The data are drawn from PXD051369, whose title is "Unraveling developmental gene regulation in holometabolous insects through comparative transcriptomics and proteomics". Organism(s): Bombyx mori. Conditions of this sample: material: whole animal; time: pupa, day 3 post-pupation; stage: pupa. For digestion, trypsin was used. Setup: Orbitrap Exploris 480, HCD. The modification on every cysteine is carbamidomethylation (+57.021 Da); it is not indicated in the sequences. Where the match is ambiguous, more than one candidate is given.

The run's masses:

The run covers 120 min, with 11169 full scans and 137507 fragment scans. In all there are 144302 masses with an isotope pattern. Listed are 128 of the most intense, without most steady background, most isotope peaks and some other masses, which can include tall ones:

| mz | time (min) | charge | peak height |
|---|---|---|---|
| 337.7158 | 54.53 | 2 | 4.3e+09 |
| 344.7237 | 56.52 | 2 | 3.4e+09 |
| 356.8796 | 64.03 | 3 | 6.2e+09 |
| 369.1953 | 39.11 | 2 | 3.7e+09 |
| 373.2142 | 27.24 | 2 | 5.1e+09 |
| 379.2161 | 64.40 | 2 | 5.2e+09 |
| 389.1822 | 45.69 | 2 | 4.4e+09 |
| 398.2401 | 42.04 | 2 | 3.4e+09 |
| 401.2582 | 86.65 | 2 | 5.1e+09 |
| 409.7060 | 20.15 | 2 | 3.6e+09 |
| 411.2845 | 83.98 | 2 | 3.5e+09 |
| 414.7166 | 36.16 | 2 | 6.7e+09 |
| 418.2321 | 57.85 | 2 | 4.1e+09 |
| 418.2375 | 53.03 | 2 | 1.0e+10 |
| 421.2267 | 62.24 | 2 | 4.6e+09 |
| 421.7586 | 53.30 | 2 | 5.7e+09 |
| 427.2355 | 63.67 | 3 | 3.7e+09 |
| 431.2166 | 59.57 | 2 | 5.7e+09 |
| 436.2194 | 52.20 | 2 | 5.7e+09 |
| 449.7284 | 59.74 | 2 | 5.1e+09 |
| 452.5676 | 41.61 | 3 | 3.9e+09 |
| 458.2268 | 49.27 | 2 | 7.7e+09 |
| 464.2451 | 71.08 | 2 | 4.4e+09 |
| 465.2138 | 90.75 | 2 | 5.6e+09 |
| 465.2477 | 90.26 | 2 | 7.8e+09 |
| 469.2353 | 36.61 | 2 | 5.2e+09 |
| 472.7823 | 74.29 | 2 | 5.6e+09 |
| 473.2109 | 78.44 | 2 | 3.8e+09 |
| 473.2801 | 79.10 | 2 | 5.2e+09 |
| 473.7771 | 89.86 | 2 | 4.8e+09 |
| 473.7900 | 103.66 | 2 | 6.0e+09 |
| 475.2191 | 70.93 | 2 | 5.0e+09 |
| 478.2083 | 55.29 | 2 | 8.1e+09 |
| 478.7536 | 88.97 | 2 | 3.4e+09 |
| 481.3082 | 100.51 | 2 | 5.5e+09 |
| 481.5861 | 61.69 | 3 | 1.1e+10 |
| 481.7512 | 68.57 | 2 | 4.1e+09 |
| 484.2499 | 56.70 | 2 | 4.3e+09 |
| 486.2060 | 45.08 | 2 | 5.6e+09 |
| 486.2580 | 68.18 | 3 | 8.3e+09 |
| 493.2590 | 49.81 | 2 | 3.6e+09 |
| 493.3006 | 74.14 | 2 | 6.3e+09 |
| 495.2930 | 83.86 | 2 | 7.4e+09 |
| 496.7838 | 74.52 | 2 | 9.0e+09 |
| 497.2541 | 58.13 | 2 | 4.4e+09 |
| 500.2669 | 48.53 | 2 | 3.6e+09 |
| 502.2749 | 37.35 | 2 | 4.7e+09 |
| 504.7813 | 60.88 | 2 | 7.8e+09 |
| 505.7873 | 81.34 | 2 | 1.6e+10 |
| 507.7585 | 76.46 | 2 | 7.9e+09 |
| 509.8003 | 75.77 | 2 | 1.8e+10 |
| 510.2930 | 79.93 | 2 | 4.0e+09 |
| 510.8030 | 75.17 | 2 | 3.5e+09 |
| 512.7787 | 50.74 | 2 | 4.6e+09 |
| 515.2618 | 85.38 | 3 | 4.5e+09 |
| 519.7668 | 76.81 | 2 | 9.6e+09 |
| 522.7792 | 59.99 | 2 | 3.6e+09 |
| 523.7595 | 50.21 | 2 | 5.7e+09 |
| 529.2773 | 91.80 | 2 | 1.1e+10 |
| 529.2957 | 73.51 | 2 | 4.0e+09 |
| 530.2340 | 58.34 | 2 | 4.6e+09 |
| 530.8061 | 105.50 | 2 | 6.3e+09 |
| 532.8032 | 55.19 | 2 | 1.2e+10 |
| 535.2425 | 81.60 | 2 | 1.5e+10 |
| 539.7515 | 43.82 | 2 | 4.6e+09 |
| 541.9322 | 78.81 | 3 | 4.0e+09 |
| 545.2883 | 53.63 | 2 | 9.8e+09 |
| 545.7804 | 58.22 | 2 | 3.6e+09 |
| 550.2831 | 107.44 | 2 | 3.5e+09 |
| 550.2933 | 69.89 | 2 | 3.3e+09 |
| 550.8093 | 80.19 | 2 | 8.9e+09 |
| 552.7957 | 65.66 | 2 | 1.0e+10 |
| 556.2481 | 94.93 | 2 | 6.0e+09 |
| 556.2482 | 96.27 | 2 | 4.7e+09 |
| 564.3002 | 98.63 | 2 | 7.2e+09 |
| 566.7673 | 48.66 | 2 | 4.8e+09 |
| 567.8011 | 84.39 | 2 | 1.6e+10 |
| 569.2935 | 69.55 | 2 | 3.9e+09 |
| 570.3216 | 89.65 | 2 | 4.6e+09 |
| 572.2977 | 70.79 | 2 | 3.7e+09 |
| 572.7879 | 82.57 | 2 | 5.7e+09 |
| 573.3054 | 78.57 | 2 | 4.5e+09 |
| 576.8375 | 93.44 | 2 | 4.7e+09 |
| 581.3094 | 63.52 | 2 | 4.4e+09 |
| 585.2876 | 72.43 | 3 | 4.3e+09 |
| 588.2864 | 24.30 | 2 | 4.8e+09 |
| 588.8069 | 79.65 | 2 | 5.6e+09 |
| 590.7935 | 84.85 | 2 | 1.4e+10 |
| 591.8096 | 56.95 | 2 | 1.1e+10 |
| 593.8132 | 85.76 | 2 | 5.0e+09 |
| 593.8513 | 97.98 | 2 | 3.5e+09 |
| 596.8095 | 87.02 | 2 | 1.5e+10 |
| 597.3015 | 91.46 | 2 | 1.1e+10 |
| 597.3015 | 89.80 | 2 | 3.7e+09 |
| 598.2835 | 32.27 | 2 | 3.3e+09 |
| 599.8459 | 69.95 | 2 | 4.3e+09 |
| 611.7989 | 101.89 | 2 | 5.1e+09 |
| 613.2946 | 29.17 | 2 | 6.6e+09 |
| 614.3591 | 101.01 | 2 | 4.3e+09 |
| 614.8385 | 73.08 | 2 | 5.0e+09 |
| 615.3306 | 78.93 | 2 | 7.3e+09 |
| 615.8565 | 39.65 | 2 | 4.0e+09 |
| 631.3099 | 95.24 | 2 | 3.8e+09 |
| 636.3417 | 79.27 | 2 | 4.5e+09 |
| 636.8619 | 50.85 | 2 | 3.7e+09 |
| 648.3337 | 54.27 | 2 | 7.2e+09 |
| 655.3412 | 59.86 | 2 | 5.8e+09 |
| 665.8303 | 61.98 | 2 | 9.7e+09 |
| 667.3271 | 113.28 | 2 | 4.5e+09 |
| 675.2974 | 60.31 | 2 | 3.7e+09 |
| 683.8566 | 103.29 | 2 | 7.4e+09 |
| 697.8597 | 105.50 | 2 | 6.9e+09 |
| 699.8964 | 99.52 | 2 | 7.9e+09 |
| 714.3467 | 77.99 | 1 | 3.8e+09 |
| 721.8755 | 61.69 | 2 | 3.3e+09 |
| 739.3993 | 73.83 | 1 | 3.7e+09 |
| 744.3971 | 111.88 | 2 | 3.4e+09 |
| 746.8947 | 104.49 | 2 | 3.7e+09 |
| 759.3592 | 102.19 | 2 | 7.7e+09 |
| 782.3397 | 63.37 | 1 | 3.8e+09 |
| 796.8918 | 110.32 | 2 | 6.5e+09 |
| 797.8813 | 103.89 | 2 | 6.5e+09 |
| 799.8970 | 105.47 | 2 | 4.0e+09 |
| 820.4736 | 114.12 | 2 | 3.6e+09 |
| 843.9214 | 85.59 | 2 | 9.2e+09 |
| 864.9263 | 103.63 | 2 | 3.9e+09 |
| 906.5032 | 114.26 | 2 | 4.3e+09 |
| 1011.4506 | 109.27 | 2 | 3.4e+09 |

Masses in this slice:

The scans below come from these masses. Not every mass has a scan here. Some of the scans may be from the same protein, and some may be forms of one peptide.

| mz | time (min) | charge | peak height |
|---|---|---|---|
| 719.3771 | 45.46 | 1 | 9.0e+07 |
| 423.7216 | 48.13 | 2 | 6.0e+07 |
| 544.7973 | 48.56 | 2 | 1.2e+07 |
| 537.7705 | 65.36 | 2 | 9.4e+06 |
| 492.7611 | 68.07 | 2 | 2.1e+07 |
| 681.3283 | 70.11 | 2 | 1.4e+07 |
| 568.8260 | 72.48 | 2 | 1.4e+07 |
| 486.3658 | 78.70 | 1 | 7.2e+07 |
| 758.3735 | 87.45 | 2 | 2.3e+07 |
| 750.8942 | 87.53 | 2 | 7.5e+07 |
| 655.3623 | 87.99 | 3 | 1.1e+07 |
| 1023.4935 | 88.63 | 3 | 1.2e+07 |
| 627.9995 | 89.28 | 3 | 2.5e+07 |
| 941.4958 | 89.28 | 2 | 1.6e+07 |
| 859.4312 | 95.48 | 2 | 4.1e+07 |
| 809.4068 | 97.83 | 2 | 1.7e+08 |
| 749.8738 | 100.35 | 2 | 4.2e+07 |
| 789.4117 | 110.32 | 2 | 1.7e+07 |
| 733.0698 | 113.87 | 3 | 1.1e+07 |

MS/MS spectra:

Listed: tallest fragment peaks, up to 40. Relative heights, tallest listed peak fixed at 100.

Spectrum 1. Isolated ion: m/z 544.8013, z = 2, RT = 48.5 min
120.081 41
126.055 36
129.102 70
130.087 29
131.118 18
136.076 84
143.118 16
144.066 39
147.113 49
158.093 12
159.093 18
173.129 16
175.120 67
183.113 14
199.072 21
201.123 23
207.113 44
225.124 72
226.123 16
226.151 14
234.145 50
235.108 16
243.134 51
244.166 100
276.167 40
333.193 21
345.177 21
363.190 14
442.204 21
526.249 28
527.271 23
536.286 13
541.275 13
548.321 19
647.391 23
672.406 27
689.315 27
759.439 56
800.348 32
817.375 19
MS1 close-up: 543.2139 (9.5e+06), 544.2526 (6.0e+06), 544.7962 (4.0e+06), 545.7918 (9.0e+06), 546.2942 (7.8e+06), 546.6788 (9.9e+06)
Peak labels: [(129.102, "y1-H2O"), (130.087, "y1-NH3"), (147.113, "y1"), (199.072, "b2-H2O"), (536.286, "prec-NH3++"), (672.406, "y6"), (759.439, "y7")]
Interpretation: ESISGVQQLK (confidence 0.90)

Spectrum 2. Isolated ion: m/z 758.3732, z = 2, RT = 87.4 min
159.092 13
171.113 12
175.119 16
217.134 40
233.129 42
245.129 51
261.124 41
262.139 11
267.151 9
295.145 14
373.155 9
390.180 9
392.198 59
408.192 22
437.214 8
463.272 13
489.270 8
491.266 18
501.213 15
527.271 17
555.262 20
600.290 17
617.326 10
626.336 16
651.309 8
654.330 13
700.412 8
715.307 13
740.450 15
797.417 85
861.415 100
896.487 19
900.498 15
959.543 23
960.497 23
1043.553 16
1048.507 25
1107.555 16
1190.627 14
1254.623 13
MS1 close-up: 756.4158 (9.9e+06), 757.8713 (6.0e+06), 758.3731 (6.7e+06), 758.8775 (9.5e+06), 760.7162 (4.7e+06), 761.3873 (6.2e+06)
Peak labels: [(233.129, "a2"), (261.124, "b2"), (262.139, "y2"), (373.155, "internal-PM[Oxidation]Q"), (390.180, "b3-H2O"), (392.198, "internal-PFF"), (408.192, "b3"), (489.270, "y4"), (491.266, "internal-PFFV"), (501.213, "internal-PM[Oxidation]QQ"), (527.271, "a4"), (555.262, "b4"), (617.326, "y5"), (626.336, "a5"), (654.330, "b5"), (715.307, "internal-PM[Oxidation]QQVD"), (797.417, "y7-CH4SO"), (861.415, "y7"), (896.487, "y8-CH4SO"), (1043.553, "y9-CH4SO"), (1107.555, "y9"), (1190.627, "y10-CH4SO"), (1254.623, "y10")]
Interpretation: YPFFVPM[Oxidation]QQVDK picked at isotope +1 (confidence 0.90); else YPFFVP[Oxidation]MQQVDK picked at isotope +1 (confidence 0.05)
The fragments leave the site open.

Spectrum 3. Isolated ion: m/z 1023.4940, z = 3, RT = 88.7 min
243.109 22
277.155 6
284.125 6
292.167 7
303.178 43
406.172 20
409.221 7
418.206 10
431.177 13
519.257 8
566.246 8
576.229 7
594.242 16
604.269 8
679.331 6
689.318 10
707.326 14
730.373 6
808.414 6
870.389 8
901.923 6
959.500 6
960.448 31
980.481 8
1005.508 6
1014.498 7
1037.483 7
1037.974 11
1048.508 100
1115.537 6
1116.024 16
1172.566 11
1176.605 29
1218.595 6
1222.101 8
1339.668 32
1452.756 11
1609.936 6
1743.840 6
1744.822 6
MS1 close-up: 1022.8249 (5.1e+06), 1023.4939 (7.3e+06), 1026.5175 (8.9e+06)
Peak labels: nothing assigned
Interpretation: no reliable match

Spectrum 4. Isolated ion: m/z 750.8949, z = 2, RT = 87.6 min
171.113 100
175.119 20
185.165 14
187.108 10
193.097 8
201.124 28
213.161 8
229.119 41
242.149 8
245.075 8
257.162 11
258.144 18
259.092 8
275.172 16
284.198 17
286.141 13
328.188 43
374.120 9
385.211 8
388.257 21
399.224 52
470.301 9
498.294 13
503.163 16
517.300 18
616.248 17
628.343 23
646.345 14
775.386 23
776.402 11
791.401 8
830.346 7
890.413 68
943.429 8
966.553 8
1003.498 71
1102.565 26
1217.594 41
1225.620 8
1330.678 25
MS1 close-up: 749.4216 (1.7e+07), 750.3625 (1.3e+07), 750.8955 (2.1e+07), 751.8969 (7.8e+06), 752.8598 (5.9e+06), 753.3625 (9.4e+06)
Peak labels: [(171.113, "b2"), (185.165, "internal-VL-CO"), (201.124, "internal-LD-CO"), (213.161, "internal-VL"), (229.119, "internal-LD"), (242.149, "internal-LQ"), (257.162, "y2-H2O"), (258.144, "y2-NH3"), (259.092, "internal-EE"), (275.172, "y2"), (284.198, "b3"), (328.188, "internal-VLD"), (374.120, "internal-DEE"), (388.257, "y3"), (399.224, "b4"), (470.301, "a5"), (498.294, "b5"), (503.163, "internal-DEEE"), (517.300, "y4"), (646.345, "y5"), (775.386, "y6"), (890.413, "y7"), (1003.498, "y8"), (1102.565, "y9"), (1217.594, "y10"), (1330.678, "y11")]
Interpretation: AVLDVIDEEELQK (confidence 0.99)

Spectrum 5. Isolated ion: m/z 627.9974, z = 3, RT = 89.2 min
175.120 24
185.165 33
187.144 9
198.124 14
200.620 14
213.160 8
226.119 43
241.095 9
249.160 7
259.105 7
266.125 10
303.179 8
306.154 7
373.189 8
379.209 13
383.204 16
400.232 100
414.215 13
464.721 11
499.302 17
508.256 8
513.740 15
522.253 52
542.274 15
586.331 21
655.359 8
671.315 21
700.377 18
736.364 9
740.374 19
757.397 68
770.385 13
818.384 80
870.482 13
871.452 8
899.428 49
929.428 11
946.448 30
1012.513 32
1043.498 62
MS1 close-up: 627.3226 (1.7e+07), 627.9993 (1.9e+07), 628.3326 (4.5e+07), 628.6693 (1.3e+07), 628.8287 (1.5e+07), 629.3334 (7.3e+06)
Peak labels: [(175.120, "y1"), (200.620, "y4++"), (226.119, "internal-PAG"), (241.095, "internal-GNS-H2O"), (249.160, "a2"), (259.105, "internal-GNS"), (266.125, "internal-HQ"), (303.179, "y3"), (379.209, "internal-IHQ"), (383.204, "y4-NH3"), (400.232, "y4"), (414.215, "b3"), (499.302, "y5"), (542.274, "b4"), (586.331, "y6"), (655.359, "b5"), (700.377, "y7"), (740.374, "y8-NH3"), (757.397, "y8"), (770.385, "b6"), (870.482, "y9"), (899.428, "b7"), (1012.513, "b8")]
Interpretation: YIHQLDELLGNSVPAGR (confidence 0.99)

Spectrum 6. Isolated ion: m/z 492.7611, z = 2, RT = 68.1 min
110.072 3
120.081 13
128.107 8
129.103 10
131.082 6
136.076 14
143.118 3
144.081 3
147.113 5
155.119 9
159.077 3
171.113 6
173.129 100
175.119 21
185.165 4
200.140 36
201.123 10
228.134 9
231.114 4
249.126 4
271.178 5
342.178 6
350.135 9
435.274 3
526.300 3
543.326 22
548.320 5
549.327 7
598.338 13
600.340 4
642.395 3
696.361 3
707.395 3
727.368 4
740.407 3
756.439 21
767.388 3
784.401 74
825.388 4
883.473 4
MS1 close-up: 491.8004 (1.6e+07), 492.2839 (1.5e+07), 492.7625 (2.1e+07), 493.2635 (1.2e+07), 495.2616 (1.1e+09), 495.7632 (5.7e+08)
Peak labels: [(120.081, "imm F"), (136.076, "imm Y"), (173.129, "a2"), (175.119, "y1"), (201.123, "b2"), (271.178, "y2-NH3"), (350.135, "internal-GEY"), (435.274, "y3"), (598.338, "y4"), (727.368, "y5"), (784.401, "y6"), (883.473, "y7")]
Interpretation: TVGEYFIR (confidence 0.99)

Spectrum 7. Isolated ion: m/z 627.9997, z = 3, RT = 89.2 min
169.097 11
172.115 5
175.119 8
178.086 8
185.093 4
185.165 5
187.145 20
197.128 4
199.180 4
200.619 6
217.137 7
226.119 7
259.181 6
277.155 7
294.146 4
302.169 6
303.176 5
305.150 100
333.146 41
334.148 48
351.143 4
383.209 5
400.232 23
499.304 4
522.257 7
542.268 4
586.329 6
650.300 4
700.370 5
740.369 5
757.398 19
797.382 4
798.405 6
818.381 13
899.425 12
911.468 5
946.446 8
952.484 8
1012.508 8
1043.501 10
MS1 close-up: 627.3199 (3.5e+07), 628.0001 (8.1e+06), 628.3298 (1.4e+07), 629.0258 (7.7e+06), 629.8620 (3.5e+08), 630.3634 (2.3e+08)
Same precursor as scan 5 and at about the same time. Shared peaks include that scan's y1, y3, y4, y4++, y5, y6, y7 and y8.
Peak labels: [(175.119, "y1"), (200.619, "y4++"), (226.119, "internal-PAG"), (277.155, "b2"), (303.176, "y3"), (383.209, "y4-NH3"), (400.232, "y4"), (499.304, "y5"), (542.268, "b4"), (586.329, "y6"), (700.370, "y7"), (740.369, "y8-NH3"), (757.398, "y8"), (899.425, "b7"), (1012.508, "b8")]
Interpretation: YIHQLDELLGNSVPAGR (confidence 0.99)

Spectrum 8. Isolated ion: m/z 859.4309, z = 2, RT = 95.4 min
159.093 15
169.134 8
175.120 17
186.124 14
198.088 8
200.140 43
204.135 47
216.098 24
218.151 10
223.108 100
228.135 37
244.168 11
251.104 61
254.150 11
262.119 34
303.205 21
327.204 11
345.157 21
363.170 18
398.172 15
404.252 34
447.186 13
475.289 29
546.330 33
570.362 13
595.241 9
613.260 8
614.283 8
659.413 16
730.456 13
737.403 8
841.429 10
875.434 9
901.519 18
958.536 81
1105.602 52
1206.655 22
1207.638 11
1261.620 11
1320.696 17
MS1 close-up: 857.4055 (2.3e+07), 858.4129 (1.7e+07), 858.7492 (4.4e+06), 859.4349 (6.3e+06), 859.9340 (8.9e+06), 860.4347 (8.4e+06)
Peak labels: [(186.124, "y2-H2O"), (198.088, "internal-NT-H2O"), (204.135, "y2"), (216.098, "internal-NT"), (223.108, "a2"), (251.104, "b2"), (262.119, "internal-FN"), (303.205, "y3"), (327.204, "internal-ALAA"), (345.157, "internal-FNT-H2O"), (363.170, "internal-FNT"), (398.172, "b3"), (404.252, "y4"), (475.289, "y5"), (546.330, "y6"), (613.260, "b5"), (659.413, "y7"), (730.456, "y8"), (901.519, "y10"), (958.536, "y11"), (1105.602, "y12"), (1206.655, "y13"), (1320.696, "y14")]
Interpretation: SYFNTFGGNALAATVGK (confidence 0.99)

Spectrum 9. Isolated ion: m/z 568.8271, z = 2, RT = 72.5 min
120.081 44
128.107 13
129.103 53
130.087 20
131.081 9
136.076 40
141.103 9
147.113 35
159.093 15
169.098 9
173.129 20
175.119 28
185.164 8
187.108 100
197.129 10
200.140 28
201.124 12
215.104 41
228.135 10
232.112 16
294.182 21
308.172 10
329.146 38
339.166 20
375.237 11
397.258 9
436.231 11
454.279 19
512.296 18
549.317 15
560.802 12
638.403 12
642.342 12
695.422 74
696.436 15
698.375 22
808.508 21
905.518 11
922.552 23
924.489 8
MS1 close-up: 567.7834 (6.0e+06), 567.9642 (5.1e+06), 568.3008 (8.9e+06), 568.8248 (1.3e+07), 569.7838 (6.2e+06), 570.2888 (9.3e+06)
Peak labels: nothing assigned
Interpretation: unassigned

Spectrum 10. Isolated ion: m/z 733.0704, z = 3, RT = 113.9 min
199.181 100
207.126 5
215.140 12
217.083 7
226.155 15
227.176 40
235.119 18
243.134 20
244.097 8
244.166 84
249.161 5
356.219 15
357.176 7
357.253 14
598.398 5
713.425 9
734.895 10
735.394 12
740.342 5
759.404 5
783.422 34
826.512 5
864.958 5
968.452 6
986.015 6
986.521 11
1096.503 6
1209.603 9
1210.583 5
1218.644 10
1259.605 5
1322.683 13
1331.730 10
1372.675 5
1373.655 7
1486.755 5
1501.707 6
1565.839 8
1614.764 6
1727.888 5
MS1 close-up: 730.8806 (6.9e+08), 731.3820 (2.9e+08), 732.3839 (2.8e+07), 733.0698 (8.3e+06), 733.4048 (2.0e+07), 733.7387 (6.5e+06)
Peak labels: [(199.181, "a2"), (207.126, "internal-PH-CO"), (215.140, "internal-LE-CO"), (226.155, "y2-H2O"), (227.176, "b2"), (235.119, "internal-PH"), (243.134, "internal-LE"), (244.166, "y2"), (356.219, "b3"), (357.176, "internal-IDQ"), (357.253, "y3"), (598.398, "y5"), (713.425, "y6"), (734.895, "y12++"), (735.394, "y12++ isotope"), (740.342, "internal-PHLDNY"), (783.422, "y13++"), (826.512, "y7"), (864.958, "y14++"), (986.015, "y16++"), (986.521, "y16++ isotope"), (1218.644, "y10"), (1331.730, "y11"), (1565.839, "y13"), (1727.888, "b14")]
Interpretation: LLELYPHLDNYIDQILPK (confidence 0.99)

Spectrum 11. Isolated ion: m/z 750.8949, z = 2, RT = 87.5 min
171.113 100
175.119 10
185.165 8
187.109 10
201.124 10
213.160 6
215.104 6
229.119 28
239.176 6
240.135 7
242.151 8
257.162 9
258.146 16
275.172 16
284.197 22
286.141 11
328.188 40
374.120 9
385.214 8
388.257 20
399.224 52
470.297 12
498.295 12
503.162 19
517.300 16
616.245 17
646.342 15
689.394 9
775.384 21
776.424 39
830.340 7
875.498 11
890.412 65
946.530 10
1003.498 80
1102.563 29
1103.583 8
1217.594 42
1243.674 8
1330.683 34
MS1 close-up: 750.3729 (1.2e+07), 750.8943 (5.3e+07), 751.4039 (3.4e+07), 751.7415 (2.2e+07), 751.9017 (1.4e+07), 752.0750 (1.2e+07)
Same precursor as scan 4 and at about the same time. The peaks in common include scan 4's y4, y5, y6, y7, y8, y9, y10 and y11.
Peak labels: [(171.113, "b2"), (185.165, "internal-VL-CO"), (187.109, "internal-DV-CO"), (201.124, "internal-LD-CO"), (213.160, "internal-VL"), (215.104, "internal-DV"), (229.119, "internal-LD"), (242.151, "internal-LQ"), (257.162, "y2-H2O"), (258.146, "y2-NH3"), (275.172, "y2"), (284.197, "b3"), (328.188, "internal-VLD"), (374.120, "internal-DEE"), (388.257, "y3"), (399.224, "b4"), (470.297, "a5"), (498.295, "b5"), (503.162, "internal-DEEE"), (517.300, "y4"), (646.342, "y5"), (775.384, "y6"), (890.412, "y7"), (1003.498, "y8"), (1102.563, "y9"), (1217.594, "y10"), (1330.683, "y11")]
Interpretation: AVLDVIDEEELQK (confidence 0.99)

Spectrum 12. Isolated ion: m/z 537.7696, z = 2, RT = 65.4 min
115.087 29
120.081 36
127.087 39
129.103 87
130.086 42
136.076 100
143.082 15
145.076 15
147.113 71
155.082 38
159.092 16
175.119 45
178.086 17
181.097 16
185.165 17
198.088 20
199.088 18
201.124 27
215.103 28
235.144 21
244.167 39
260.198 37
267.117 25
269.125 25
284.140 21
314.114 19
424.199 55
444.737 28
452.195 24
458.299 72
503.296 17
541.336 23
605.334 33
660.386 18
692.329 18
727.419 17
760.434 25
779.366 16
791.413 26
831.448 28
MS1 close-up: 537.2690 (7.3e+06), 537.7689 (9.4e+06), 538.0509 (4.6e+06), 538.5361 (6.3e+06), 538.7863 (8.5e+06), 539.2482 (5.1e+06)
Peak labels: [(129.103, "y1-H2O"), (130.086, "y1-NH3"), (147.113, "y1"), (159.092, "imm W"), (260.198, "y2"), (444.737, "y7++"), (452.195, "b4-H2O"), (458.299, "y4"), (541.336, "y5-CH4SO"), (605.334, "y5"), (727.419, "y6-CH4SO"), (791.413, "y6")]
Interpretation: EGPWM[Oxidation]PTLK (confidence 0.99)

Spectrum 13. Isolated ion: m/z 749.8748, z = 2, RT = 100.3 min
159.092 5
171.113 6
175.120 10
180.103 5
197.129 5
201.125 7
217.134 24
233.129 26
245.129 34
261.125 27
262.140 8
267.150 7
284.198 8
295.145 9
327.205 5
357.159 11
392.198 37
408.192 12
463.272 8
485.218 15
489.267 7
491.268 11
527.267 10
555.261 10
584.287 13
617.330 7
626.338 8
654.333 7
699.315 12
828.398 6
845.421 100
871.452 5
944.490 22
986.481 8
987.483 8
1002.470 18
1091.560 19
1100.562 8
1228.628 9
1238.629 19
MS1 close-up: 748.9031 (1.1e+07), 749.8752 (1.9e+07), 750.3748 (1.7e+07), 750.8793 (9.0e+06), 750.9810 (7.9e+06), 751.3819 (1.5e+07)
Peak labels: [(197.129, "internal-VP"), (217.134, "internal-PF-CO"), (233.129, "a2"), (245.129, "internal-PF"), (261.125, "b2"), (262.140, "y2"), (267.150, "internal-FF-CO"), (295.145, "internal-FF"), (357.159, "internal-PMQ"), (392.198, "internal-PFF"), (408.192, "b3"), (485.218, "internal-PMQQ"), (489.267, "y4"), (491.268, "internal-PFFV"), (527.267, "a4"), (555.261, "b4"), (584.287, "internal-PMQQV"), (617.330, "y5"), (626.338, "a5"), (654.333, "b5"), (699.315, "internal-PMQQVD"), (828.398, "y7-NH3"), (845.421, "y7"), (944.490, "y8"), (1091.560, "y9"), (1238.629, "y10")]
Interpretation: YPFFVPMQQVDK (confidence 0.99)

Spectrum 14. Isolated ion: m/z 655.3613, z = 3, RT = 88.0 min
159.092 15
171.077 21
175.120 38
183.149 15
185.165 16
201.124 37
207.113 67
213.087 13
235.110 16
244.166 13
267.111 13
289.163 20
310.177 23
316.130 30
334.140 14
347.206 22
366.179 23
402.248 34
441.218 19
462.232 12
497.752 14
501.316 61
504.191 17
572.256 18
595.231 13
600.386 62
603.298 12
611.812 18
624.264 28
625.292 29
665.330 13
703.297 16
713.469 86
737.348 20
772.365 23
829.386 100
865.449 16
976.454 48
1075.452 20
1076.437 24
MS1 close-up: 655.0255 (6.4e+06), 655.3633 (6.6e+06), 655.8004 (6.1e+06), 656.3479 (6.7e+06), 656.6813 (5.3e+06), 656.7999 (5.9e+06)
Peak labels: [(175.120, "y1"), (201.124, "a2"), (289.163, "y3"), (366.179, "b3"), (402.248, "y4"), (501.316, "y5"), (600.386, "y6"), (624.264, "b5"), (713.469, "y7"), (737.348, "b6"), (865.449, "b7")]
Interpretation: DIHEEIKDNGVLVVLGGR picked at isotope +1 (confidence 0.98)

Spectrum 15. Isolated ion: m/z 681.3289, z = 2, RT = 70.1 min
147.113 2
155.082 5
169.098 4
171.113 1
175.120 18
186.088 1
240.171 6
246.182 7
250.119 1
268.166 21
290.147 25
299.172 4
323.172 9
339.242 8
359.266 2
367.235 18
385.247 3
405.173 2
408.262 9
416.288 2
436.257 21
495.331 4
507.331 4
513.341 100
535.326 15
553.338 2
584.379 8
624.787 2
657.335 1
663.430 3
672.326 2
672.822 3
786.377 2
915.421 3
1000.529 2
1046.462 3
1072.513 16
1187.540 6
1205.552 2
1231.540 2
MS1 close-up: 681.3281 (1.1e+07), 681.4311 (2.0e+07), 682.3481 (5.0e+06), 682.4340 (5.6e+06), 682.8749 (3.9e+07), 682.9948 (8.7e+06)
Peak labels: [(175.120, "y1"), (290.147, "y2"), (405.173, "y3"), (624.787, "y11++"), (672.326, "prec-H2O++"), (672.822, "prec-NH3++"), (786.377, "y7-NH3"), (1072.513, "b10"), (1187.540, "b11"), (1231.540, "y11-NH3")]
Interpretation: IVACDGKNVDDR (confidence 0.65)

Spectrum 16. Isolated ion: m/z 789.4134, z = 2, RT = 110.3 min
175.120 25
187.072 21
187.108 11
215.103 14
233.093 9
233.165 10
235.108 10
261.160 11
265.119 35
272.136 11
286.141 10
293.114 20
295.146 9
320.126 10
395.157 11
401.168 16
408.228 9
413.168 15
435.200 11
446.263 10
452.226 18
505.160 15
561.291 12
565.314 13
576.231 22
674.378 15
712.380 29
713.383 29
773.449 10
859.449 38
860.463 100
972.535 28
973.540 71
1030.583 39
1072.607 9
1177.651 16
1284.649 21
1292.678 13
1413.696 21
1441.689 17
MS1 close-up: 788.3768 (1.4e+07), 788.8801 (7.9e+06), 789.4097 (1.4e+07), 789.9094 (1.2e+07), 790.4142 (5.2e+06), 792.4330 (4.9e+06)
Peak labels: [(187.072, "b2"), (187.108, "internal-SV"), (215.103, "internal-DV"), (286.141, "b3"), (320.126, "internal-DFG"), (401.168, "b4"), (446.263, "y4"), (561.291, "y5"), (674.378, "y6"), (773.449, "y7"), (1030.583, "y10"), (1177.651, "y11"), (1292.678, "y12"), (1413.696, "b14-H2O")]
Interpretation: ADVDFGISVIDDAIK (confidence 0.90)

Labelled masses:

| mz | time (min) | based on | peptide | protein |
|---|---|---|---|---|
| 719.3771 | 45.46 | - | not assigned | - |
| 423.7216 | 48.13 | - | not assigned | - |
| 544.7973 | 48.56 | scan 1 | ESISGVQQLK | PUA domain-containing protein (A0A8R1WJB0) |
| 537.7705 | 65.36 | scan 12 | EGPWM[Oxidation]PTLK | PUA domain-containing protein (A0A8R1WJB0) |
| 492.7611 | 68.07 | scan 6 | TVGEYFIR | Alanine--glyoxylate aminotransferase 2, mitochondrial (A0A8R1WNI7) |
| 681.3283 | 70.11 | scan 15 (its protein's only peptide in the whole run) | IVACDGKNVDDR (uncertain) | Transcription initiation factor IIA subunit 2 (Q1HPQ3), if the peptide is right (rests on one peptide) |
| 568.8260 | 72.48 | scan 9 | not assigned | - |
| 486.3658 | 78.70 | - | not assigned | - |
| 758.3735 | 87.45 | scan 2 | YPFFVPM[Oxidation]QQVDK picked at isotope +1 (site uncertain) | PUA domain-containing protein (A0A8R1WJB0) |
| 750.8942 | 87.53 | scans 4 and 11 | AVLDVIDEEELQK | Alanine--glyoxylate aminotransferase 2, mitochondrial (A0A8R1WNI7) |
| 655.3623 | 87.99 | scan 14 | DIHEEIKDNGVLVVLGGR picked at isotope +1 | Alanine--glyoxylate aminotransferase 2, mitochondrial (A0A8R1WNI7) |
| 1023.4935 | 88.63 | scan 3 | not assigned | - |
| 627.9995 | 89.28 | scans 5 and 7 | YIHQLDELLGNSVPAGR | Alanine--glyoxylate aminotransferase 2, mitochondrial (A0A8R1WNI7) |
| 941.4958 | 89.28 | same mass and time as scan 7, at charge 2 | YIHQLDELLGNSVPAGR | Alanine--glyoxylate aminotransferase 2, mitochondrial (A0A8R1WNI7) |
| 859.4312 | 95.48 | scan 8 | SYFNTFGGNALAATVGK | Alanine--glyoxylate aminotransferase 2, mitochondrial (A0A8R1WNI7) |
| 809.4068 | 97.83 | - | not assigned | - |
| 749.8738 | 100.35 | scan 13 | YPFFVPMQQVDK | PUA domain-containing protein (A0A8R1WJB0) |
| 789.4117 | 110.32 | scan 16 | ADVDFGISVIDDAIK | Alanine--glyoxylate aminotransferase 2, mitochondrial (A0A8R1WNI7) |
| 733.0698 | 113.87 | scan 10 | LLELYPHLDNYIDQILPK | PUA domain-containing protein (A0A8R1WJB0) |

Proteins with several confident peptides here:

- Scans 1, 2, 10, 12 and 13: 4 peptides of PUA domain-containing protein (A0A8R1WJB0). These scans cover residues 9-18, 29-46, 76-84 and 89-100 of its 182 residues.
- Scans 4, 5, 6, 7, 8, 11, 14 and 16: 6 peptides of Alanine--glyoxylate aminotransferase 2, mitochondrial (A0A8R1WNI7). These scans cover residues 234-250, 345-374, 378-385, 427-444 and 460-474 of its 479 residues.